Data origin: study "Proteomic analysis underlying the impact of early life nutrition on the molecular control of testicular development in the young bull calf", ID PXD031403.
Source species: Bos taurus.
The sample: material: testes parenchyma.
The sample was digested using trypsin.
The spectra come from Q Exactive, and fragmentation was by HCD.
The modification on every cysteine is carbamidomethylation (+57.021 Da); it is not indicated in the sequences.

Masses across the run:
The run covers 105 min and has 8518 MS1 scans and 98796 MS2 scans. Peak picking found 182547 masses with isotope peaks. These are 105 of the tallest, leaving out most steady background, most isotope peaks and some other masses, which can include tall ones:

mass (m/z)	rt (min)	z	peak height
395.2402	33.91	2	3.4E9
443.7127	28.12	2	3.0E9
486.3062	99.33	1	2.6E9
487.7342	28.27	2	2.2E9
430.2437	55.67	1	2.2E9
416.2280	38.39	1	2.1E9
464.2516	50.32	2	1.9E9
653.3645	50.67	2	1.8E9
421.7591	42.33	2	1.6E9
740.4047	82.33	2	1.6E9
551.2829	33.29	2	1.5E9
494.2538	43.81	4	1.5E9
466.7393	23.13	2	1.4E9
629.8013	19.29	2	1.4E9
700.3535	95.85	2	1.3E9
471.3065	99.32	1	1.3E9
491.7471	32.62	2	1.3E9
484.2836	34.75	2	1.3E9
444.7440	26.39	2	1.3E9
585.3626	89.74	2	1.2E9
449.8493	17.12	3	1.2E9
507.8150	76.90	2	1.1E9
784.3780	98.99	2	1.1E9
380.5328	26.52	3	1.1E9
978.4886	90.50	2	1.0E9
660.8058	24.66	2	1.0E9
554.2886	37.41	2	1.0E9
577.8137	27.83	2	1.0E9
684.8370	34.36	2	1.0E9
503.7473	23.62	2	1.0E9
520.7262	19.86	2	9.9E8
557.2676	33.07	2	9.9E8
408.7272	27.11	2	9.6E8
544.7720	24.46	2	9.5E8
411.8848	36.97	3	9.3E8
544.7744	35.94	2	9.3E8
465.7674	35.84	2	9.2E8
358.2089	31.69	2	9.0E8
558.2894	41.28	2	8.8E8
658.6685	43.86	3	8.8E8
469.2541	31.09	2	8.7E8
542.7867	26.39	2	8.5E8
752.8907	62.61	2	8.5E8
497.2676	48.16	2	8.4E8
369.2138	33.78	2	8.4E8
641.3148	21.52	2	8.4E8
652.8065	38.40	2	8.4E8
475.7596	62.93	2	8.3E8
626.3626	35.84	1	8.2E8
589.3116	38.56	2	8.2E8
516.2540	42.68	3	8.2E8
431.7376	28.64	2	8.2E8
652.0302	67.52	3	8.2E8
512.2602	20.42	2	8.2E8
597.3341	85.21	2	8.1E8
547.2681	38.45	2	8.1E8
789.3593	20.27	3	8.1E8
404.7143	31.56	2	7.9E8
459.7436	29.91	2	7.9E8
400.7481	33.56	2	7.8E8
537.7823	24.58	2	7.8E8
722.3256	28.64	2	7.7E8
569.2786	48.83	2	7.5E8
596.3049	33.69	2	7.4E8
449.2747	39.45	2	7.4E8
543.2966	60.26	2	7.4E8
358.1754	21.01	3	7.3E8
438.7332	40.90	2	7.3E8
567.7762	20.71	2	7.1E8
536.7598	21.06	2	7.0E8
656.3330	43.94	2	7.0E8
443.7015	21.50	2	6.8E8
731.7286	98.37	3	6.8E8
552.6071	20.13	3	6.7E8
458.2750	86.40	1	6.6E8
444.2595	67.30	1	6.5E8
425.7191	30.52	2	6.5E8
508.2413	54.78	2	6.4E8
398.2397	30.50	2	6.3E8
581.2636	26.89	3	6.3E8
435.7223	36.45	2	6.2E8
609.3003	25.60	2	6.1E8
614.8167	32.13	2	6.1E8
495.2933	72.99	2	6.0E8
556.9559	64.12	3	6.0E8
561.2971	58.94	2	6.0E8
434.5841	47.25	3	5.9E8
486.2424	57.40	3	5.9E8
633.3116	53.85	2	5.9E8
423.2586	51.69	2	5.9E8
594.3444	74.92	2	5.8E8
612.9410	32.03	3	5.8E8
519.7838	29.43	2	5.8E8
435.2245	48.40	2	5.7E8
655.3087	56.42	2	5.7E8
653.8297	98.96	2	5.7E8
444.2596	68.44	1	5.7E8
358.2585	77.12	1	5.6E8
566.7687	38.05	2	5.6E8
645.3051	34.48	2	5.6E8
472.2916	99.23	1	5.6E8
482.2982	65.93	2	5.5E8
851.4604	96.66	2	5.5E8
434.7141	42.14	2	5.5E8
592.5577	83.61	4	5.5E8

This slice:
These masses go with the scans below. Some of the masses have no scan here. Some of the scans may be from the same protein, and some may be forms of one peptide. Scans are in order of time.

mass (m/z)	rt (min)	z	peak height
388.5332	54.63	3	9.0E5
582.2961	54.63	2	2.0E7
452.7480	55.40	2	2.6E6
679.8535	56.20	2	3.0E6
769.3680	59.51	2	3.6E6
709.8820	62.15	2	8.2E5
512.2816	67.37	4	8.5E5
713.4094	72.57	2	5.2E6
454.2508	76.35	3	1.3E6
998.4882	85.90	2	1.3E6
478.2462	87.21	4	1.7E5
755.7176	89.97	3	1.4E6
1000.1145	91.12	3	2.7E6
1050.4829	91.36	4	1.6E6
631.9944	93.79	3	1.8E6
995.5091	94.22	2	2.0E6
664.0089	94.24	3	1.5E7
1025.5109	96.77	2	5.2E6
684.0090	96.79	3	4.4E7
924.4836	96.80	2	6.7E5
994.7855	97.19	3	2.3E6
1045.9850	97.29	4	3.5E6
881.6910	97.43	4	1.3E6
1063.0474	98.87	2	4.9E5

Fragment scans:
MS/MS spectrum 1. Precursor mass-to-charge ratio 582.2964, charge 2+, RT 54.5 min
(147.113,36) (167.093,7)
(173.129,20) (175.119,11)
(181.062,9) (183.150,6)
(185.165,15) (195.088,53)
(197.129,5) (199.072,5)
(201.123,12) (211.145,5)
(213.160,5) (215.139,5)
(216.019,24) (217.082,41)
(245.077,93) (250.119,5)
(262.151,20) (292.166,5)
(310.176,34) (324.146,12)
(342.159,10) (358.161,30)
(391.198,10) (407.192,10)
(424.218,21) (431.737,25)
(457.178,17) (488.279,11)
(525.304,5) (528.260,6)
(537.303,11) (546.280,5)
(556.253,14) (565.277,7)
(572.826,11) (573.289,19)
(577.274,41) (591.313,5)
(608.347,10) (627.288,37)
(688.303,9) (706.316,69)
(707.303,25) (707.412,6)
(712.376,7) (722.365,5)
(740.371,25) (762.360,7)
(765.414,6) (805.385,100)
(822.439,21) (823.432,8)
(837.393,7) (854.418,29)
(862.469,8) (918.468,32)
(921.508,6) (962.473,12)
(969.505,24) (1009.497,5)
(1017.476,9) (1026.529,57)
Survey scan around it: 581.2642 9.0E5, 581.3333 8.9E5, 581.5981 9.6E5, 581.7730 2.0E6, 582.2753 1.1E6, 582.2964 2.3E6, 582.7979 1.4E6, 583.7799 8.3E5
Matches:
* HGFDVALNYK (confidence 0.99)
Protein: Prostaglandin reductase 1 (PTGR1, Q3SZJ4)
Assigned peaks:
  147.113 y1
  310.176 y2
  424.218 y3
  537.303 y4
  608.347 y5
  707.412 y6
  822.439 y7
  969.505 y8
  1026.529 y9
  195.088 b2
  342.159 b3
  457.178 b4
  556.253 b5
  627.288 b6
  740.371 b7
  854.418 b8
  1017.476 b9
  292.166 y2-H2O
  407.192 y3-NH3
  591.313 y5-NH3
  1009.497 y9-NH3
  324.146 b3-H2O
  722.365 b7-H2O
  837.393 b8-NH3
  167.093 a2
  528.260 a5
  712.376 a7
  573.289 precursor-H2O^2+
  391.198 internal LNY

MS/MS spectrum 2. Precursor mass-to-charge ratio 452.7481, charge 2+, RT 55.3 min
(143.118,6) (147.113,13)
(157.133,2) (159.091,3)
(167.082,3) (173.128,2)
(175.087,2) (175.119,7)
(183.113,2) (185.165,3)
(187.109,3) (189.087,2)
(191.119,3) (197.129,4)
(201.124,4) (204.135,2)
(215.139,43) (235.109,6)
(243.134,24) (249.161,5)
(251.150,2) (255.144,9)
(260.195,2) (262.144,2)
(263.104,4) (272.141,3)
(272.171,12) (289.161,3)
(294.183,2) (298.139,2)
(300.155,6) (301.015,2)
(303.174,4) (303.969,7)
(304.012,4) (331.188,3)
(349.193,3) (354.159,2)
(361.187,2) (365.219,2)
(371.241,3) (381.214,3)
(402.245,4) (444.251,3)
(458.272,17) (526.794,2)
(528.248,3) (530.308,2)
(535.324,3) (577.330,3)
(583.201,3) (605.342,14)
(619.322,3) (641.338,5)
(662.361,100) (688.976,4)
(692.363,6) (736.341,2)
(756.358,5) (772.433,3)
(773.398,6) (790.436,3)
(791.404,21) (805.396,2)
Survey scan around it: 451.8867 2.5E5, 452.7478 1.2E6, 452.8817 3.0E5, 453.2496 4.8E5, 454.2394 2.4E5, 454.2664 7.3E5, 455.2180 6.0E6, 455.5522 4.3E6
Matches:
* LEGFSVPR (confidence 0.99)
Protein: Xanthine dehydrogenase/oxidase (XDH, P80457)
Assigned peaks:
  175.119 y1
  272.171 y2
  371.241 y3
  458.272 y4
  605.342 y5
  303.174 y5^2+
  662.361 y6
  791.404 y7
  243.134 b2
  300.155 b3
  255.144 y2-NH3
  773.398 y7-H2O
  215.139 a2
  187.109 internal SV
  197.129 internal VP
  235.109 internal FS

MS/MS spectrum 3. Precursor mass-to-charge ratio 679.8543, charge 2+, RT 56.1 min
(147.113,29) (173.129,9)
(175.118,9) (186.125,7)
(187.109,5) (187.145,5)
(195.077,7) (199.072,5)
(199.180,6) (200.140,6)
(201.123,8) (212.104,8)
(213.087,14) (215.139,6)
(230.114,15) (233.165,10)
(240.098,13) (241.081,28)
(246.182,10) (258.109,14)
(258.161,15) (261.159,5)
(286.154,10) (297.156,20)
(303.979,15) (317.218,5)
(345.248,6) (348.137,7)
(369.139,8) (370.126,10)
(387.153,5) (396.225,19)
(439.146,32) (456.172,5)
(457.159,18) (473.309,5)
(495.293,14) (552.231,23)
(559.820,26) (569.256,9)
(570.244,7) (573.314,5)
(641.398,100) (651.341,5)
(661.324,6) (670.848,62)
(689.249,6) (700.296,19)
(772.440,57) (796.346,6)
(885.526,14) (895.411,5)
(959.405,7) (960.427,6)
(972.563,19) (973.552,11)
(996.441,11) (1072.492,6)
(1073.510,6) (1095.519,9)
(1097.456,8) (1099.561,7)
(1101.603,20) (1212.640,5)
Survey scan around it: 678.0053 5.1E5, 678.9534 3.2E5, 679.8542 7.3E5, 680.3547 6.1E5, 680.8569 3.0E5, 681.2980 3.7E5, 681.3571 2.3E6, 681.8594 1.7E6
Matches:
* QEESLMPAQVVK (confidence 0.99)
Protein: EH domain-containing protein 1 (EHD1, Q5E9R3)
Assigned peaks:
  147.113 y1
  246.182 y2
  345.248 y3
  473.309 y4
  641.398 y6
  772.440 y7
  885.526 y8
  972.563 y9
  1101.603 y10
  258.109 b2
  387.153 b3
  1212.640 y11-H2O
  240.098 b2-H2O
  241.081 b2-NH3
  369.139 b3-H2O
  370.126 b3-NH3
  456.172 b4-H2O
  457.159 b4-NH3
  569.256 b5-H2O
  570.244 b5-NH3
  700.296 b6-H2O
  996.441 b9-H2O
  1095.519 b10-H2O
  230.114 a2
  670.848 precursor-H2O^2+
  173.129 internal SL-CO
  201.123 internal SL
  297.156 internal PAQ
  396.225 internal PAQV
  495.293 internal PAQVV

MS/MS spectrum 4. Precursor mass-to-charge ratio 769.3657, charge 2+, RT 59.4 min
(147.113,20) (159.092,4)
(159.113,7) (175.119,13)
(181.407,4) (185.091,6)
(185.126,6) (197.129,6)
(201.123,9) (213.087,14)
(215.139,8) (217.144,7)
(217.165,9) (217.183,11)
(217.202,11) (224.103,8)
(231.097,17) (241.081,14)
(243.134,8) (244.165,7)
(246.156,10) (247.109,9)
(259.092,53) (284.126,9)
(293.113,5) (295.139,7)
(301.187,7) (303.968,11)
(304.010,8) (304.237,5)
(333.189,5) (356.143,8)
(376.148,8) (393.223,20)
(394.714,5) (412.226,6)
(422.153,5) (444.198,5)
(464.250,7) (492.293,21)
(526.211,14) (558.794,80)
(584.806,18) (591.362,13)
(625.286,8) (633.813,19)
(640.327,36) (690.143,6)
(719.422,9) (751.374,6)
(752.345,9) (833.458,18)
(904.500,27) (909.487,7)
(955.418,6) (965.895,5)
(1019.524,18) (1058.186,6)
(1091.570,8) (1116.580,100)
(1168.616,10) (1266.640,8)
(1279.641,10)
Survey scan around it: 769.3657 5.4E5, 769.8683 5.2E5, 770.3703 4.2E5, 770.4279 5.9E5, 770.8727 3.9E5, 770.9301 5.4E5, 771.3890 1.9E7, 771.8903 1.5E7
Matches:
* EEYPN[+0.9840]ANQVVFAR (confidence 0.99)
Protein: Endoplasmic reticulum resident protein 44 (ERP44, Q3T0L2)
Assigned peaks:
  175.119 y1
  246.156 y2
  393.223 y3
  492.293 y4
  591.362 y5
  719.422 y6
  833.458 y7
  904.500 y8
  1019.524 y9
  1116.580 y10
  558.794 y10^2+
  1279.641 y11
  640.327 y11^2+
  259.092 b2
  422.153 b3
  241.081 b2-H2O
  231.097 a2
  185.091 internal PN[+0.9840]-CO
  213.087 internal PN[+0.9840]
  284.126 internal PN[+0.9840]A
  293.113 internal EY
  376.148 internal YPN[+0.9840]

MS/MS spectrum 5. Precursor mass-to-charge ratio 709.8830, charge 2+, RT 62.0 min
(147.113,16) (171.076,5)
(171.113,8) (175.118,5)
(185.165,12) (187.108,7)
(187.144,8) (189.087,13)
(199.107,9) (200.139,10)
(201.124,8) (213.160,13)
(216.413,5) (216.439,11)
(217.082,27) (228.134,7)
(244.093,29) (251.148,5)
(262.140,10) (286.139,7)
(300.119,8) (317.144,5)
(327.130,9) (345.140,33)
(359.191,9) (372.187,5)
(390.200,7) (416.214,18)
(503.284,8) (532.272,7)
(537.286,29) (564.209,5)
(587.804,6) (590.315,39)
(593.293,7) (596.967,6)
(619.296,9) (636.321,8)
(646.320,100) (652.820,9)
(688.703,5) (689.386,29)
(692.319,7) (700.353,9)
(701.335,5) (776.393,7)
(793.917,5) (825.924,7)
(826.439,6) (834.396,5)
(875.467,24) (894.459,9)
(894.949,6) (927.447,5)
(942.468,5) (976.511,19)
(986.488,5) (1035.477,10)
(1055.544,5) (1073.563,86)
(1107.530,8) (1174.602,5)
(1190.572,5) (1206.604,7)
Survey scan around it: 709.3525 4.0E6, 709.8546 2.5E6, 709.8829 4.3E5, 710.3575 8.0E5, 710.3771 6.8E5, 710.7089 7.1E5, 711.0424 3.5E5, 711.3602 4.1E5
Matches:
* LVVGNTEIGIEM[+15.9949]K (confidence 0.90)
Protein: Xanthine dehydrogenase/oxidase (XDH, P80457)
Assigned peaks:
  147.113 y1
  593.293 y5
  1107.530 y10
  1206.604 y11
  213.160 b2
  359.191 y3-CH4SO
  185.165 a2

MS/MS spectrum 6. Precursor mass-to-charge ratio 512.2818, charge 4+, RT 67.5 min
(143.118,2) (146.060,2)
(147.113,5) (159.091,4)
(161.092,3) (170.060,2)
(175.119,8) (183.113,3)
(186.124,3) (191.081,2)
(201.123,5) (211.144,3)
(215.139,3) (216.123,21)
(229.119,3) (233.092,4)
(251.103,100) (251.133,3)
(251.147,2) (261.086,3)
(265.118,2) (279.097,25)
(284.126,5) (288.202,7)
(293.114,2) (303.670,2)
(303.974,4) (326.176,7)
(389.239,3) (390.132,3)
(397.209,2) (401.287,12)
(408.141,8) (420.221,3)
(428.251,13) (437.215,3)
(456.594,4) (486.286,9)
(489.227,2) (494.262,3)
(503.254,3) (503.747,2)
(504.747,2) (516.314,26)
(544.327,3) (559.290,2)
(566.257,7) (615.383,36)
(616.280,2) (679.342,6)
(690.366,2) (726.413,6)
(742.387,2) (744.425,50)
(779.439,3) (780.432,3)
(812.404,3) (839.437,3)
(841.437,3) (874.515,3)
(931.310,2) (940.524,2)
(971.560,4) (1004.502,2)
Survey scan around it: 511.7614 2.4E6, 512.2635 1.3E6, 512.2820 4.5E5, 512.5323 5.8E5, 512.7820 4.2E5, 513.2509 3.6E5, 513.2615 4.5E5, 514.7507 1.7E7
Matches:
* LEGHELPADLPPHLVPPSK (confidence 0.90)
Protein: EH domain-containing protein 1 (EHD1, Q5E9R3)
Assigned peaks:
  147.113 y1
  428.251 y4
  389.239 y7^2+
  874.515 y8
  971.560 y9
  486.286 y9^2+
  456.594 y13^3+
  437.215 b4
  566.257 b5
  679.342 b6
  215.139 a2
Likely interfering peptide: DYEVDLLR (2+, m/z 511.76): y1 175.119, b2 279.097, y2 288.202, y3 401.287, b3 408.141, y4 516.314, y5 615.383, y6 744.425

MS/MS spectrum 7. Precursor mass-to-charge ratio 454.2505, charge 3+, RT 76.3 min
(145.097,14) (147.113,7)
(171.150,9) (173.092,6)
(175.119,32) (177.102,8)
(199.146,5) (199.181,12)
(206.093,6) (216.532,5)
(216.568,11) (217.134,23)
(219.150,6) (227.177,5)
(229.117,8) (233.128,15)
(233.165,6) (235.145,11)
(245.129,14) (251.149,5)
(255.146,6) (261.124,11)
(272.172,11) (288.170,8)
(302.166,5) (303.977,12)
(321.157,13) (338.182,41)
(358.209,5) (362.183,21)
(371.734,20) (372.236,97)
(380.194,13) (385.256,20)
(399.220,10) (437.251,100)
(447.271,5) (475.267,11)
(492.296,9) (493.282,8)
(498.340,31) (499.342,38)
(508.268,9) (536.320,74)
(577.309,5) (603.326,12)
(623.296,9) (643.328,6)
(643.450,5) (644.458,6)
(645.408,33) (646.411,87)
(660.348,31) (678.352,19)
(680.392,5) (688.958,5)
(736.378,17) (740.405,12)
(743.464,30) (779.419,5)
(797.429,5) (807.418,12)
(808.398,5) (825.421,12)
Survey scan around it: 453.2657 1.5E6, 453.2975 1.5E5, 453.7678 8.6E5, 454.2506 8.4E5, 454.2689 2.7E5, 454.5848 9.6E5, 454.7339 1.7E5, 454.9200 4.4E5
Matches:
* ELHLQGFVVYR (confidence 0.99)
Protein: Prostaglandin reductase 1 (PTGR1, Q3SZJ4)
Assigned peaks:
  175.119 y1
  338.182 y2
  437.251 y3
  536.320 y4
  740.405 y6
  380.194 b3
  493.282 b4
  678.352 b6
  825.421 b7
  321.157 y2-NH3
  362.183 b3-H2O
  475.267 b4-H2O
  603.326 b5-H2O
  302.166 b5-H2O^2+
  660.348 b6-H2O
  807.418 b7-H2O
  808.398 b7-NH3
  797.429 a7
  492.296 internal LHLQ

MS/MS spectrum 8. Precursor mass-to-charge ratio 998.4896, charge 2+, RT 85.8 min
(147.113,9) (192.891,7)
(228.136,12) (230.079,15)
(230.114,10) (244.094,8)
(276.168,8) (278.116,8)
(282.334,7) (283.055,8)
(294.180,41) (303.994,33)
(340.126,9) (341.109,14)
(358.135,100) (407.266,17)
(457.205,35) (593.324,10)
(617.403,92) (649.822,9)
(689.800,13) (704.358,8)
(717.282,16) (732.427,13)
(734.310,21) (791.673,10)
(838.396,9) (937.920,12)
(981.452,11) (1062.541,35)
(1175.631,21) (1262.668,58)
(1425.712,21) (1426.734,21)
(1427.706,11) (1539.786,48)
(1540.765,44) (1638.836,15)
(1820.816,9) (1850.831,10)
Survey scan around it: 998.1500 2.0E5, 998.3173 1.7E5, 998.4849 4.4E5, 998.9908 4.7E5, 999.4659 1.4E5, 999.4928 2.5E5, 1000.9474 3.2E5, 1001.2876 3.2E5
Matches:
* NDQVNYSLNTDDPLIFK (confidence 0.99)
Protein: Adenosine deaminase (ADA, P56658)
Assigned peaks:
  147.113 y1
  294.180 y2
  407.266 y3
  617.403 y5
  732.427 y6
  1062.541 y9
  1175.631 y10
  1262.668 y11
  1425.712 y12
  1539.786 y13
  1638.836 y14
  230.079 b2
  358.135 b3
  457.205 b4
  734.310 b6
  704.358 y12-H2O^2+
  340.126 b3-H2O
  341.109 b3-NH3
  717.282 b6-NH3
  228.136 internal QV
  244.094 internal DQ
  278.116 internal NY

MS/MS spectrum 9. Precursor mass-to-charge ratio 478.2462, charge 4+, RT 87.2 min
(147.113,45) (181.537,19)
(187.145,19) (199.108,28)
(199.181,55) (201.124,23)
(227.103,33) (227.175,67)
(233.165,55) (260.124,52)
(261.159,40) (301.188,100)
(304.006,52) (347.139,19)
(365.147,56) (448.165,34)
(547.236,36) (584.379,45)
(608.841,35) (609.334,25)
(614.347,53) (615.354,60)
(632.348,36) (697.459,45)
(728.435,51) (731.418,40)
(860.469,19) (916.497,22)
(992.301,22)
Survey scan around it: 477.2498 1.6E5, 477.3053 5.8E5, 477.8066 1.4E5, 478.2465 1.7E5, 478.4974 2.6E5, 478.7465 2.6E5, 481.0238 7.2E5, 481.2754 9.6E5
Matches:
* HM[+15.9949]YVFGDFRDVLIPGK (confidence 0.90)
Protein: Endoplasmic reticulum resident protein 44 (ERP44, Q3T0L2)
Assigned peaks:
  147.113 y1
  301.188 y3
  608.841 y11^2+
  448.165 b3
  547.236 b4

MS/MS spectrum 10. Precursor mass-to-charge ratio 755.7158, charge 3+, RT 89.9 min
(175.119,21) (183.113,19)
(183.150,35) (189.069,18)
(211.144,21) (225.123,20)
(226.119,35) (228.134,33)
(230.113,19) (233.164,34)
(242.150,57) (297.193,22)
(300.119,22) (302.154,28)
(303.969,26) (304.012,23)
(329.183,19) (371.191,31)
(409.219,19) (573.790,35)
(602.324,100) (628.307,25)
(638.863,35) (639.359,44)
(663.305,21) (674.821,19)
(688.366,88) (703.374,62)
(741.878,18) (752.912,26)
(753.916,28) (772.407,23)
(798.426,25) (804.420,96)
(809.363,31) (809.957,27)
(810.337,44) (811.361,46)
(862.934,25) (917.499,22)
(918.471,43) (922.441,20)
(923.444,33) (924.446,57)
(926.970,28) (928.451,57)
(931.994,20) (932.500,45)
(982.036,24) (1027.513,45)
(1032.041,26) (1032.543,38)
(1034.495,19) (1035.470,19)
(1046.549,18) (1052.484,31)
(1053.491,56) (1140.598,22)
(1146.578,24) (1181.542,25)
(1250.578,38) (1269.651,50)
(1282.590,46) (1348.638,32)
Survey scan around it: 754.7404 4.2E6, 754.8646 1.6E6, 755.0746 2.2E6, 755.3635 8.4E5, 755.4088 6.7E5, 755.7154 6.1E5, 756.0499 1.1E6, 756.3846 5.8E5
Matches:
* SDPIQELHDLAEITTPDRSK (confidence 0.99)
Protein: Endoplasmic reticulum resident protein 44 (ERP44, Q3T0L2)
Assigned peaks:
  602.324 y5
  703.374 y6
  804.420 y7
  917.499 y8
  1046.549 y9
  741.878 y13^2+
  798.426 y14^2+
  862.934 y15^2+
  926.970 y16^2+
  1032.041 y18^2+
  688.366 y18^3+
  300.119 b3
  1035.470 b9
  1348.638 b12
  674.821 b12^2+
  918.471 y16-NH3^2+
  371.191 internal IQE
  1032.543 y18^2+ isotope

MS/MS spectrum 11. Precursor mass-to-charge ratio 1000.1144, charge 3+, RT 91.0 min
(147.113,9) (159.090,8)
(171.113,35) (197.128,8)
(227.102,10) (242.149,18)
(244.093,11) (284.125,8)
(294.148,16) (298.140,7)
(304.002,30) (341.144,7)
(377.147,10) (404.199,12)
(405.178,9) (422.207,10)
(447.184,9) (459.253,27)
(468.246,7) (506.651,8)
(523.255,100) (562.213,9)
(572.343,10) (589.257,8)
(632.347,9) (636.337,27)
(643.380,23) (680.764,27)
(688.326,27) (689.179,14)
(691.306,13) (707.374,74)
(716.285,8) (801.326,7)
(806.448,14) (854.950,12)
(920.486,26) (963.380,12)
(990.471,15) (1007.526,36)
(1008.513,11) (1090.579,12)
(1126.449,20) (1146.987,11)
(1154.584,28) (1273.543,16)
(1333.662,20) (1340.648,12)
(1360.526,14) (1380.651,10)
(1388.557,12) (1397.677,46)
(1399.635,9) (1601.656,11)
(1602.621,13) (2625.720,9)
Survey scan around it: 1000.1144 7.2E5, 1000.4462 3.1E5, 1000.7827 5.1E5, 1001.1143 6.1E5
Matches:
* VAAPEGYDCYFDNVGGEFSNVAITQM[+15.9949]K (confidence 0.99)
Protein: a variant or close relative of Prostaglandin reductase 1 (PTGR1, Q3SZJ4)
Assigned peaks:
  147.113 y1
  294.148 y2
  422.207 y3
  523.255 y4
  636.337 y5
  707.374 y6
  806.448 y7
  920.486 y8
  1007.526 y9
  1154.584 y10
  1340.648 y12
  1397.677 y13
  171.113 b2
  242.149 b3
  468.246 b5
  688.326 b7
  963.380 b9
  1126.449 b10
  1388.557 b12
  1601.656 b14
  404.199 y3-H2O
  405.178 y3-NH3
  459.253 y4-CH4SO
  572.343 y5-CH4SO
  643.380 y6-CH4SO
  1380.651 y13-NH3
  1146.987 y20-H2O^2+
  227.102 internal PE
  244.093 internal GGE
  284.125 internal PEG
  298.140 internal APE
  377.147 internal FDN
  447.184 internal PEGY
  562.213 internal PEGYD

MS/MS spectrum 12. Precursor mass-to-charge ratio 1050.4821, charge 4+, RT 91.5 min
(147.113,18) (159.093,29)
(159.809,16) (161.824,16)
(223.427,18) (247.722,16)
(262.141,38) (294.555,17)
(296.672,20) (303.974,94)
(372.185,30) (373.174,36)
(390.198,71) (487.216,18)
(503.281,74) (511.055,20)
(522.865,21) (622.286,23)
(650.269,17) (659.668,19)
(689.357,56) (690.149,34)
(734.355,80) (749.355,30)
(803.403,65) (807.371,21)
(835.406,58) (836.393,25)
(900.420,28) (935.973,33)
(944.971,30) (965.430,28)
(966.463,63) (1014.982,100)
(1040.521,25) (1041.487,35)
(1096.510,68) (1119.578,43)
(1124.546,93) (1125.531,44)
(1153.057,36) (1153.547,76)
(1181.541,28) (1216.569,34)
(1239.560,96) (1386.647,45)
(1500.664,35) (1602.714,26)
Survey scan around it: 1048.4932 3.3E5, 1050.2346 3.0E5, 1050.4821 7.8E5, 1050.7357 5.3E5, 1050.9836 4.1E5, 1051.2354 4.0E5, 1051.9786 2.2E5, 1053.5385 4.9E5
Matches:
* YSGDNIVYKPPGHSAPDMVYLGSM[+15.9949]TNFDGTYNWIQDK isolated at M+2 (confidence 0.95)
* YSGDNIVYKPPGHSAPDMVYLGSM[+15.9949]TN[+0.9840]FDGTYNWIQDK isolated at M+1 (confidence 0.05)
Protein: Endoplasmic reticulum resident protein 44 (ERP44, Q3T0L2)
Assigned peaks, assuming the first:
  147.113 y1
  262.141 y2
  390.198 y3
  503.281 y4
  689.357 y5
  803.403 y6
  966.463 y7
  1124.546 y9
  1239.560 y10
  1386.647 y11
  1500.664 y12
  650.269 b6
  749.355 b7
  1040.521 b9
  965.430 b18^2+
  1014.982 b19^2+
  1096.510 b20^2+
  1153.057 b21^2+
  1181.541 b22^2+
  372.185 y3-H2O
  373.174 y3-NH3
  1125.531 y19-H2O^2+
  1216.569 b23-NH3^2+
  622.286 a6
  159.093 immonium W

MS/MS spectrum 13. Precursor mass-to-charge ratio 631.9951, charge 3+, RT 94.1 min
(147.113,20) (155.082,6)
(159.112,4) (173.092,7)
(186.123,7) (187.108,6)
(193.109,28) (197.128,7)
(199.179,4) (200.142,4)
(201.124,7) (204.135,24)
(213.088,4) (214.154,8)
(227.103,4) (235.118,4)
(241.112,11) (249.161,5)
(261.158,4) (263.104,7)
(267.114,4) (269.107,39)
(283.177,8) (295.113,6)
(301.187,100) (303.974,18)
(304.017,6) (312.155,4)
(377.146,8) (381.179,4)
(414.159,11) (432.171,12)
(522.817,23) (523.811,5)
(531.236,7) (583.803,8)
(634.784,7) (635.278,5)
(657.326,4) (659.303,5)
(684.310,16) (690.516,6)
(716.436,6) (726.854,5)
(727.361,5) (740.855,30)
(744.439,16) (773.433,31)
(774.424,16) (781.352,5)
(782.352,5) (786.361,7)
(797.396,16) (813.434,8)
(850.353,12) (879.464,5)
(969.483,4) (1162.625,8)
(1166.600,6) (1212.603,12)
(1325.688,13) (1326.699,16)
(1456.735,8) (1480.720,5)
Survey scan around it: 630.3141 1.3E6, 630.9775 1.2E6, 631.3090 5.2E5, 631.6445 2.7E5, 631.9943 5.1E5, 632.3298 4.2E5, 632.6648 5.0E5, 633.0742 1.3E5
Against scan 9, this peptide measures about 15.99 Da lighter. Recurring here: that scan's y1 and y3. Shifted by that mass: scan 9's b3 to 432.171, b4 to 531.236.
Matches:
* HMYVFGDFRDVLIPGK (confidence 0.99)
Protein: Endoplasmic reticulum resident protein 44 (ERP44, Q3T0L2)
Assigned peaks:
  147.113 y1
  204.135 y2
  301.187 y3
  522.817 y9^2+
  813.434 y14^2+
  269.107 b2
  432.171 b3
  531.236 b4
  850.353 b7
  634.784 b10^2+
  684.310 b11^2+
  1480.720 b12
  740.855 b12^2+
  797.396 b13^2+
  186.123 y2-H2O
  187.108 y2-NH3
  283.177 y3-H2O
  414.159 b3-H2O
  241.112 a2
  155.082 internal PG
  263.104 internal DF
  267.114 internal MY-CO
  295.113 internal MY

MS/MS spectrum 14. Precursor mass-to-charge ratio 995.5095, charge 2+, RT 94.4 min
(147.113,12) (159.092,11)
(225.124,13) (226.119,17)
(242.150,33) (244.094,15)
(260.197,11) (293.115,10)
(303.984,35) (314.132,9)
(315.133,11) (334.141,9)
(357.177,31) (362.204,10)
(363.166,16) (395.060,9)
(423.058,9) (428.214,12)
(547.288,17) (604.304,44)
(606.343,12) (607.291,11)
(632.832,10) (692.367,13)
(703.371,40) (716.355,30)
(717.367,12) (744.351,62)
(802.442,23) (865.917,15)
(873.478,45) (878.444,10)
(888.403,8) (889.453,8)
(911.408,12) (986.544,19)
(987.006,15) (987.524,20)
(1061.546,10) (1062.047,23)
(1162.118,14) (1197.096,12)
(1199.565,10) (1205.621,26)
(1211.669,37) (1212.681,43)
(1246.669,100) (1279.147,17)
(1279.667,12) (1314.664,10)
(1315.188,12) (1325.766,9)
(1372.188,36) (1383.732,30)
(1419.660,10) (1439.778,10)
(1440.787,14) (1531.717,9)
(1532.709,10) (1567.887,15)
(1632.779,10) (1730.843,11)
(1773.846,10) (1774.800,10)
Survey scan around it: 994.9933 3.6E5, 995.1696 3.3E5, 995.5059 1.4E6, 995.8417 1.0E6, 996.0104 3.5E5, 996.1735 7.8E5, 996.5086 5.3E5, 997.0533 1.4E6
Matches:
* FSQMLHPIFEEASNVIK (confidence 0.90)
Protein: Endoplasmic reticulum resident protein 44 (ERP44, Q3T0L2)
Assigned peaks:
  147.113 y1
  260.197 y2
  1246.669 y11
  1383.732 y12
  692.367 y12^2+
  363.166 b3
  607.291 b5
  744.351 b6
  865.917 b15^2+
  716.355 a6

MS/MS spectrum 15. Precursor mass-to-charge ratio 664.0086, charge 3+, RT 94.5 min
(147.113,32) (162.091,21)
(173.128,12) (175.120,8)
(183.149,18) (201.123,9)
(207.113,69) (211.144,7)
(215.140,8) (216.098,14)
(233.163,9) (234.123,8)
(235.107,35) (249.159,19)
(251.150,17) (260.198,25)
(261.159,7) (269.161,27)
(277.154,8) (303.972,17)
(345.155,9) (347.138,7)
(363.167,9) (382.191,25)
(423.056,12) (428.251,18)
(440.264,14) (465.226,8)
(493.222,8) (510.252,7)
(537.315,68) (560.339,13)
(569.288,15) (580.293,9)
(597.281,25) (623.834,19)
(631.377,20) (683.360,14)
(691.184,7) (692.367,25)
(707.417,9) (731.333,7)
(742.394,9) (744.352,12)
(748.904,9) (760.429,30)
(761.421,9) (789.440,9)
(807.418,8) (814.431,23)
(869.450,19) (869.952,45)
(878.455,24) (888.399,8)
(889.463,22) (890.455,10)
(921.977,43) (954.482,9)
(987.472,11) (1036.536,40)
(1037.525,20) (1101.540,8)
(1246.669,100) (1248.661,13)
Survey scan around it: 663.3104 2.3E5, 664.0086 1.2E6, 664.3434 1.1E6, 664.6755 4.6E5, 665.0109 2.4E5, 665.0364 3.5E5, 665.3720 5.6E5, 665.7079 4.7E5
The same neutral mass as scan 14, at another charge and at about the same time. The peaks in common include scan 14's b3, b6, y1, y2, y11 and y12^2+.
Matches:
* FSQMLHPIFEEASNVIK (confidence 0.99)
Protein: Endoplasmic reticulum resident protein 44 (ERP44, Q3T0L2)
Assigned peaks:
  147.113 y1
  260.198 y2
  560.339 y5
  631.377 y6
  760.429 y7
  889.463 y8
  1036.536 y9
  1246.669 y11
  623.834 y11^2+
  692.367 y12^2+
  748.904 y13^2+
  814.431 y14^2+
  878.455 y15^2+
  921.977 y16^2+
  235.107 b2
  363.167 b3
  744.352 b6
  954.482 b8
  1101.540 b9
  510.252 y9-NH3^2+
  683.360 y12-H2O^2+
  869.450 y15-H2O^2+
  869.952 y15-NH3^2+
  345.155 b3-H2O
  207.113 a2
  183.149 internal PI-CO
  211.144 internal PI
  216.098 internal SQ
  251.150 internal LH
  261.159 internal IF
  347.138 internal SQM
  382.191 internal MLH

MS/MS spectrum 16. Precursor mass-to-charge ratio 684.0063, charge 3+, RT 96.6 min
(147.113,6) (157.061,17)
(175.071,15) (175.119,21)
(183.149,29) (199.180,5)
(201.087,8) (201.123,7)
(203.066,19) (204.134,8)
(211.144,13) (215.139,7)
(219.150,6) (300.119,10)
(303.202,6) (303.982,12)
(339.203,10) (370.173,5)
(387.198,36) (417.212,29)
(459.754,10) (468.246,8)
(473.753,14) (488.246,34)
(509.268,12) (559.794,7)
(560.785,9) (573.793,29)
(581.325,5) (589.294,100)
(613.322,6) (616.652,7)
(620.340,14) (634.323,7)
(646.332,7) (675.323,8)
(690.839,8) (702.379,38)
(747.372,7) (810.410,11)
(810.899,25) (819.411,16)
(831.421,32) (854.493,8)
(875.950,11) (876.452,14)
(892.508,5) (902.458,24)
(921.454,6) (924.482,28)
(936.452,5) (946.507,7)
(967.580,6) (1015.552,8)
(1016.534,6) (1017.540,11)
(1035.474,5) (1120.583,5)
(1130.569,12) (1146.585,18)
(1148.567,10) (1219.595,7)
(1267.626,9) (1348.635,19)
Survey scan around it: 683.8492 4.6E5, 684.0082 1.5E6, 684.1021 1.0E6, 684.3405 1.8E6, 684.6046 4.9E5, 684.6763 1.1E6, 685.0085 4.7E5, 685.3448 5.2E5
Compared with scan 10, the neutral mass is about 215.13 Da lighter. The peaks in common include that scan's b3, b9 and b12. Shifted by that mass: that scan's y5 to 387.198 (y3 here), y6 to 488.246 (y4 here), y7 to 589.294 (y5 here), y8 to 702.379 (y6 here), y9 to 831.421 (y7 here).
Matches:
* SDPIQELHDLAEITTPDR (confidence 0.99)
Protein: Endoplasmic reticulum resident protein 44 (ERP44, Q3T0L2)
Assigned peaks:
  175.119 y1
  387.198 y3
  488.246 y4
  589.294 y5
  702.379 y6
  831.421 y7
  902.458 y8
  1015.552 y9
  1130.569 y10
  1267.626 y11
  634.323 y11^2+
  819.411 y14^2+
  875.950 y15^2+
  924.482 y16^2+
  616.652 y16^3+
  203.066 b2
  300.119 b3
  1035.474 b9
  1148.567 b10
  1219.595 b11
  1348.635 b12
  370.173 y3-NH3
  810.410 y14-H2O^2+
  810.899 y14-NH3^2+
  175.071 a2
  183.149 internal PI-CO
  201.087 internal AE
  211.144 internal PI
  215.139 internal IT
  339.203 internal PIQ
  468.246 internal PIQE
  581.325 internal PIQEL
  876.452 y15^2+ isotope

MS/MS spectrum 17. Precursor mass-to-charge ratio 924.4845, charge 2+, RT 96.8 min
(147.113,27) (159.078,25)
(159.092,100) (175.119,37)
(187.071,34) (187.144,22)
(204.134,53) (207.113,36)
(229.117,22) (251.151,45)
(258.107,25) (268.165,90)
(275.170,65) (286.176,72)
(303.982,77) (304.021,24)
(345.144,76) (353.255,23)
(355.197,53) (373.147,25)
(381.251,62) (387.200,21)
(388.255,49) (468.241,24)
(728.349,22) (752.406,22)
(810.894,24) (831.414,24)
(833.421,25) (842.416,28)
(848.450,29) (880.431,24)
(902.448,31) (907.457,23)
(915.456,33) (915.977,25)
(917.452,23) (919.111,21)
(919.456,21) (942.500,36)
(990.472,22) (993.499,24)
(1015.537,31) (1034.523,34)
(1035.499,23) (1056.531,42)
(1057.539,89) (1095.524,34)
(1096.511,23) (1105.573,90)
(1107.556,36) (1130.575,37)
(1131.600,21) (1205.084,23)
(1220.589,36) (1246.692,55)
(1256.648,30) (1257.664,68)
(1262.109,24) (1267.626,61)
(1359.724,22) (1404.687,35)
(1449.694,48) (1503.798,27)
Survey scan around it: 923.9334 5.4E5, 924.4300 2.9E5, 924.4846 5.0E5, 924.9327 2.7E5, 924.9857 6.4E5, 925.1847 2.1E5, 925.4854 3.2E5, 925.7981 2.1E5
Compared with scan 16, the neutral mass is about 202.04 Da lighter. The two peak together, so the shorter may have broken off the longer in the ion source. The peaks in common include scan 16's y1, y3, y7, y8, y9, y10 and y11. Moved by the same mass: that scan's b9 to 833.421 (b7 here).
Matches:
* PIQELHDLAEITTPDR (confidence 0.90)
Protein: Endoplasmic reticulum resident protein 44 (ERP44, Q3T0L2)
Assigned peaks:
  175.119 y1
  387.200 y3
  831.414 y7
  902.448 y8
  1015.537 y9
  1130.575 y10
  1267.626 y11
  468.241 b4
  833.421 b7
  810.894 y14-NH3^2+
  915.456 precursor-H2O^2+
  915.977 precursor-NH3^2+

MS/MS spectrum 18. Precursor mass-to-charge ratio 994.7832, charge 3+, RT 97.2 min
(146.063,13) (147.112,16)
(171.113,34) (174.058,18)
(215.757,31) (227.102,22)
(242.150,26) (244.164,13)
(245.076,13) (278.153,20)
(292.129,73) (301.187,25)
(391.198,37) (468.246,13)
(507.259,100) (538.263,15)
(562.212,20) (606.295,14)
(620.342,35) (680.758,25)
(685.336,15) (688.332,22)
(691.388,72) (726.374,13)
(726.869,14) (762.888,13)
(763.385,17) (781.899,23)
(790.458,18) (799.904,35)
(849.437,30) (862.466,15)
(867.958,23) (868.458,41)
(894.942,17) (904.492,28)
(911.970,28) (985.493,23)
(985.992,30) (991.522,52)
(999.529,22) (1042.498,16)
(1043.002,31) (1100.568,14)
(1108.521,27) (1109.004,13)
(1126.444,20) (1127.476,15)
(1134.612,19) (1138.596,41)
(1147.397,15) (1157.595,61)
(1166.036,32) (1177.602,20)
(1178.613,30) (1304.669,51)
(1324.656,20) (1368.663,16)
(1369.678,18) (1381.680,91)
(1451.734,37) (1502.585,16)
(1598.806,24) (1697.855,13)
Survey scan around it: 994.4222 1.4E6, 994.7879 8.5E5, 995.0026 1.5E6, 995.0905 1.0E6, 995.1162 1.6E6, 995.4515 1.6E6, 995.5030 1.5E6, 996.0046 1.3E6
Against scan 11, this peptide measures about 15.99 Da lighter. Shared peaks include that scan's b2, b3, b5, b7, b10 and y1. Moved by the same mass: that scan's y2 to 278.153, y4 to 507.259, y5 to 620.342, y6 to 691.388, y7 to 790.458.
Matches:
* VAAPEGYDCYFDNVGGEFSNVAITQMK (confidence 0.99)
Protein: a variant or close relative of Prostaglandin reductase 1 (PTGR1, Q3SZJ4)
Assigned peaks:
  147.112 y1
  278.153 y2
  507.259 y4
  620.342 y5
  691.388 y6
  790.458 y7
  904.492 y8
  991.522 y9
  1138.596 y10
  1324.656 y12
  1381.680 y13
  171.113 b2
  242.150 b3
  468.246 b5
  688.332 b7
  1126.444 b10
  1502.585 b13
  562.212 internal PEGYD

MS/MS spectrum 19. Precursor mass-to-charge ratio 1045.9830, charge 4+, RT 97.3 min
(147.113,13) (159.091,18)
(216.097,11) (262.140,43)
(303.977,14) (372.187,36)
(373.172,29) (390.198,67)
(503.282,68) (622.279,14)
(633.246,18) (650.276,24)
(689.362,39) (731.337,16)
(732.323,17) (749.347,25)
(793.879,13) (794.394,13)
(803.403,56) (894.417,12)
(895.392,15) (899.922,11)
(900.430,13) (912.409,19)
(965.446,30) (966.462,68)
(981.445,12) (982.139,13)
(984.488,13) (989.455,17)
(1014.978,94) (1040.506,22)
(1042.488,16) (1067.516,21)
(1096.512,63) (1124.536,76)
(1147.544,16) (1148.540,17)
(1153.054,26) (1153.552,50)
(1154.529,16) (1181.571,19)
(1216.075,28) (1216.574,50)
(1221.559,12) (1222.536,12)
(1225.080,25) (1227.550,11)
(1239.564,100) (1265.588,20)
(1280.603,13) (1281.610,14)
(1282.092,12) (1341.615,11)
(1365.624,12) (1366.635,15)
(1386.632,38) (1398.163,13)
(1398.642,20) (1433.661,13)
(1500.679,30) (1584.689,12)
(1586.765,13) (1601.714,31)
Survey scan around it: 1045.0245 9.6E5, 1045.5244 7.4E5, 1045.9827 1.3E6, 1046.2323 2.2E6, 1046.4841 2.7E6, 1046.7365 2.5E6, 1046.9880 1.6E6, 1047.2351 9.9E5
Matches:
* YSGDNIVYKPPGHSAPDMVYLGSMTNFDGTYNWIQDK (confidence 0.99)
Protein: Endoplasmic reticulum resident protein 44 (ERP44, Q3T0L2)
Assigned peaks:
  147.113 y1
  262.140 y2
  390.198 y3
  503.282 y4
  689.362 y5
  803.403 y6
  966.462 y7
  1067.516 y8
  1124.536 y9
  1239.564 y10
  1386.632 y11
  1500.679 y12
  1601.714 y13
  650.276 b6
  749.347 b7
  912.409 b8
  1040.506 b9
  1586.765 b15
  793.879 b15^2+
  899.922 b17^2+
  965.446 b18^2+
  1014.978 b19^2+
  1096.512 b20^2+
  731.337 b20^3+
  1153.054 b21^2+
  1181.571 b22^2+
  1225.080 b23^2+
  894.417 b25^3+
  981.445 b27^3+
  372.187 y3-H2O
  373.172 y3-NH3
  1221.559 y10-H2O
  1222.536 y10-NH3
  1584.689 y13-NH3
  633.246 b6-NH3
  732.323 b7-NH3
  895.392 b8-NH3
  1216.075 b23-H2O^2+
  1216.574 b23-NH3^2+
  1282.092 b24-NH3^2+
  622.279 a6
  216.097 internal TN
  159.091 immonium W
  900.430 b17^2+ isotope
  1153.552 b21^2+ isotope

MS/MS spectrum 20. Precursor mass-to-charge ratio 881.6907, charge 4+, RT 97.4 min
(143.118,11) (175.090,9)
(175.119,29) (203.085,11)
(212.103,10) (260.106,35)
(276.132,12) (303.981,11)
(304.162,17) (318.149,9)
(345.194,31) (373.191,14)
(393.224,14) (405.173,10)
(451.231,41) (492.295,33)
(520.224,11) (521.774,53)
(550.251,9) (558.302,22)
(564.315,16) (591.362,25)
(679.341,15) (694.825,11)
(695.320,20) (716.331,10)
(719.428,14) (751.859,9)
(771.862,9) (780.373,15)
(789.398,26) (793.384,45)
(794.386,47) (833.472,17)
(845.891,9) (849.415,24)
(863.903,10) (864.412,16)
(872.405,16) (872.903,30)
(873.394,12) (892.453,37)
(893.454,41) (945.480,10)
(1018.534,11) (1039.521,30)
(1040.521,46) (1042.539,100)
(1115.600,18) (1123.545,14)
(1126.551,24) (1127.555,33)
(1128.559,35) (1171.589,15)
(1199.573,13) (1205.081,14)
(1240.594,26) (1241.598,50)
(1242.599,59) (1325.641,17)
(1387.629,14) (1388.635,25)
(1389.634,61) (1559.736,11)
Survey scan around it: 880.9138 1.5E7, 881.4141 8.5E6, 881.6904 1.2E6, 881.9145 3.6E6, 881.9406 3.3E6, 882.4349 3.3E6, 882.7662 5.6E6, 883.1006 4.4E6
Relative to scan 4, the neutral mass is about 1986.02 Da heavier. The peaks in common include that scan's y1, y3, y4, y5, y6 and y7.
Matches:
* FSQM[+15.9949]LHPIFEEASNVIKEEYPNANQVVFAR (confidence 0.90)
Protein: Endoplasmic reticulum resident protein 44 (ERP44, Q3T0L2)
Assigned peaks:
  175.119 y1
  393.224 y3
  492.295 y4
  591.362 y5
  719.428 y6
  833.472 y7
  1018.534 y9
  1115.600 y10
  558.302 y10^2+
  1039.521 y18^2+
  1123.545 b19^2+
  1205.081 b20^2+
  1325.641 y23-NH3^2+
Likely interfering peptide: ATPTFNYQLYFQEPGVAEAELEK (3+, m/z 882.44): y7 789.398, y10 1042.539, y11 1171.589, b10 1199.573

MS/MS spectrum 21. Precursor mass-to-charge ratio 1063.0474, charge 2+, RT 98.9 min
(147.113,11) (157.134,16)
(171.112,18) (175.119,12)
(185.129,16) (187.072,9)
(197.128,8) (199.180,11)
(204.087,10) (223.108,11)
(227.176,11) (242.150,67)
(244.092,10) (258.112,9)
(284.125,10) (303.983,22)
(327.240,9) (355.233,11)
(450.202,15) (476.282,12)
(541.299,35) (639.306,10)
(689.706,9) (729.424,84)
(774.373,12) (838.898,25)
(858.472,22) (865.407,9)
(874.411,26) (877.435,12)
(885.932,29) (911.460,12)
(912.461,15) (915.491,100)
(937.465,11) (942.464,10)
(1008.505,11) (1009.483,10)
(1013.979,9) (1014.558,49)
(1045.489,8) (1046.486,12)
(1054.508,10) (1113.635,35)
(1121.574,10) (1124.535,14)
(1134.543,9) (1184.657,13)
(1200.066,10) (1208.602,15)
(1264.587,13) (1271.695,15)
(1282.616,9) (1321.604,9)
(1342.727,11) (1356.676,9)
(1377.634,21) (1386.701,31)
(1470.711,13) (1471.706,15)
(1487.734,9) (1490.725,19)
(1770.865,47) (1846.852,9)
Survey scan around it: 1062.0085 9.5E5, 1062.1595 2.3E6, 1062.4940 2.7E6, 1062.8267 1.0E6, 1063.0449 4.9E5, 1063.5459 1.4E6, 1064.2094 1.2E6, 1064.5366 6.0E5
Matches:
* GIALPADTPEELQNIIGMDK (confidence 0.85)
* none of these (confidence 0.15)
Protein: Adenosine deaminase (ADA, P56658)
Assigned peaks:
  147.113 y1
  450.202 y4
  1386.701 y12
  1487.734 y13
  1770.865 y16
  885.932 y16^2+
  942.464 y17^2+
  171.112 b2
  242.150 b3
  355.233 b4
  1470.711 y13-NH3
  327.240 a4
  284.125 internal PAD
  1471.706 y13-NH3 isotope

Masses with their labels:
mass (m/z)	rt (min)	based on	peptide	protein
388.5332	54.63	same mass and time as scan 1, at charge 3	HGFDVALNYK	PTGR1
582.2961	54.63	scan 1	HGFDVALNYK	PTGR1
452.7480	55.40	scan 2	LEGFSVPR	XDH
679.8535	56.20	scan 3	QEESLMPAQVVK	EHD1
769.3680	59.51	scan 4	EEYPN[+0.9840]ANQVVFAR	ERP44
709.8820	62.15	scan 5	LVVGNTEIGIEM[+15.9949]K	XDH
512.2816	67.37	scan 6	LEGHELPADLPPHLVPPSK	EHD1
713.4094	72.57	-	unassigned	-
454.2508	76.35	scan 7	ELHLQGFVVYR	PTGR1
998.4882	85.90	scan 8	NDQVNYSLNTDDPLIFK	ADA
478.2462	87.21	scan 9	HM[+15.9949]YVFGDFRDVLIPGK	ERP44
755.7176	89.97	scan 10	SDPIQELHDLAEITTPDRSK	ERP44
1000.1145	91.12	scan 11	VAAPEGYDCYFDNVGGEFSNVAITQM[+15.9949]K	a variant or close relative of PTGR1
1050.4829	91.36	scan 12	YSGDNIVYKPPGHSAPDMVYLGSM[+15.9949]TNFDGTYNWIQDK isolated at M+2	ERP44
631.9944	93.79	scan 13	HMYVFGDFRDVLIPGK	ERP44
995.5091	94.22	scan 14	FSQMLHPIFEEASNVIK	ERP44
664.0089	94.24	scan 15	FSQMLHPIFEEASNVIK	ERP44
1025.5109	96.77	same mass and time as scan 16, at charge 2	SDPIQELHDLAEITTPDR	ERP44
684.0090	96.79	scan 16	SDPIQELHDLAEITTPDR	ERP44
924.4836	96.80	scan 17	PIQELHDLAEITTPDR	ERP44
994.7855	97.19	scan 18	VAAPEGYDCYFDNVGGEFSNVAITQMK	a variant or close relative of PTGR1
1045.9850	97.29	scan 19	YSGDNIVYKPPGHSAPDMVYLGSMTNFDGTYNWIQDK	ERP44
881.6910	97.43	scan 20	FSQM[+15.9949]LHPIFEEASNVIKEEYPNANQVVFAR	ERP44
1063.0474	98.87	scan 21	GIALPADTPEELQNIIGMDK	ADA

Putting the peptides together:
- Scans 1, 7, 11 and 18: 3 peptides of Prostaglandin reductase 1 (PTGR1, Q3SZJ4) or of its close relatives.
- Scans 2 and 5: 2 peptides of Xanthine dehydrogenase/oxidase (XDH, P80457). These scans cover residues 257-269 and 959-966 of its 1332 residues.
- Scans 3 and 6: 2 peptides of EH domain-containing protein 1 (EHD1, Q5E9R3). These scans cover residues 399-410 and 512-530 of its 534 residues.
- Scans 4, 9, 10, 12, 13, 14, 15, 16, 17, 19 and 20: 8 peptides of Endoplasmic reticulum resident protein 44 (ERP44, Q3T0L2). These scans cover residues 60-89, 141-160, 204-240 and 328-343 of its 406 residues.
- Scans 8 and 21: 2 peptides of Adenosine deaminase (ADA, P56658). These scans cover residues 35-54 and 285-301 of its 363 residues.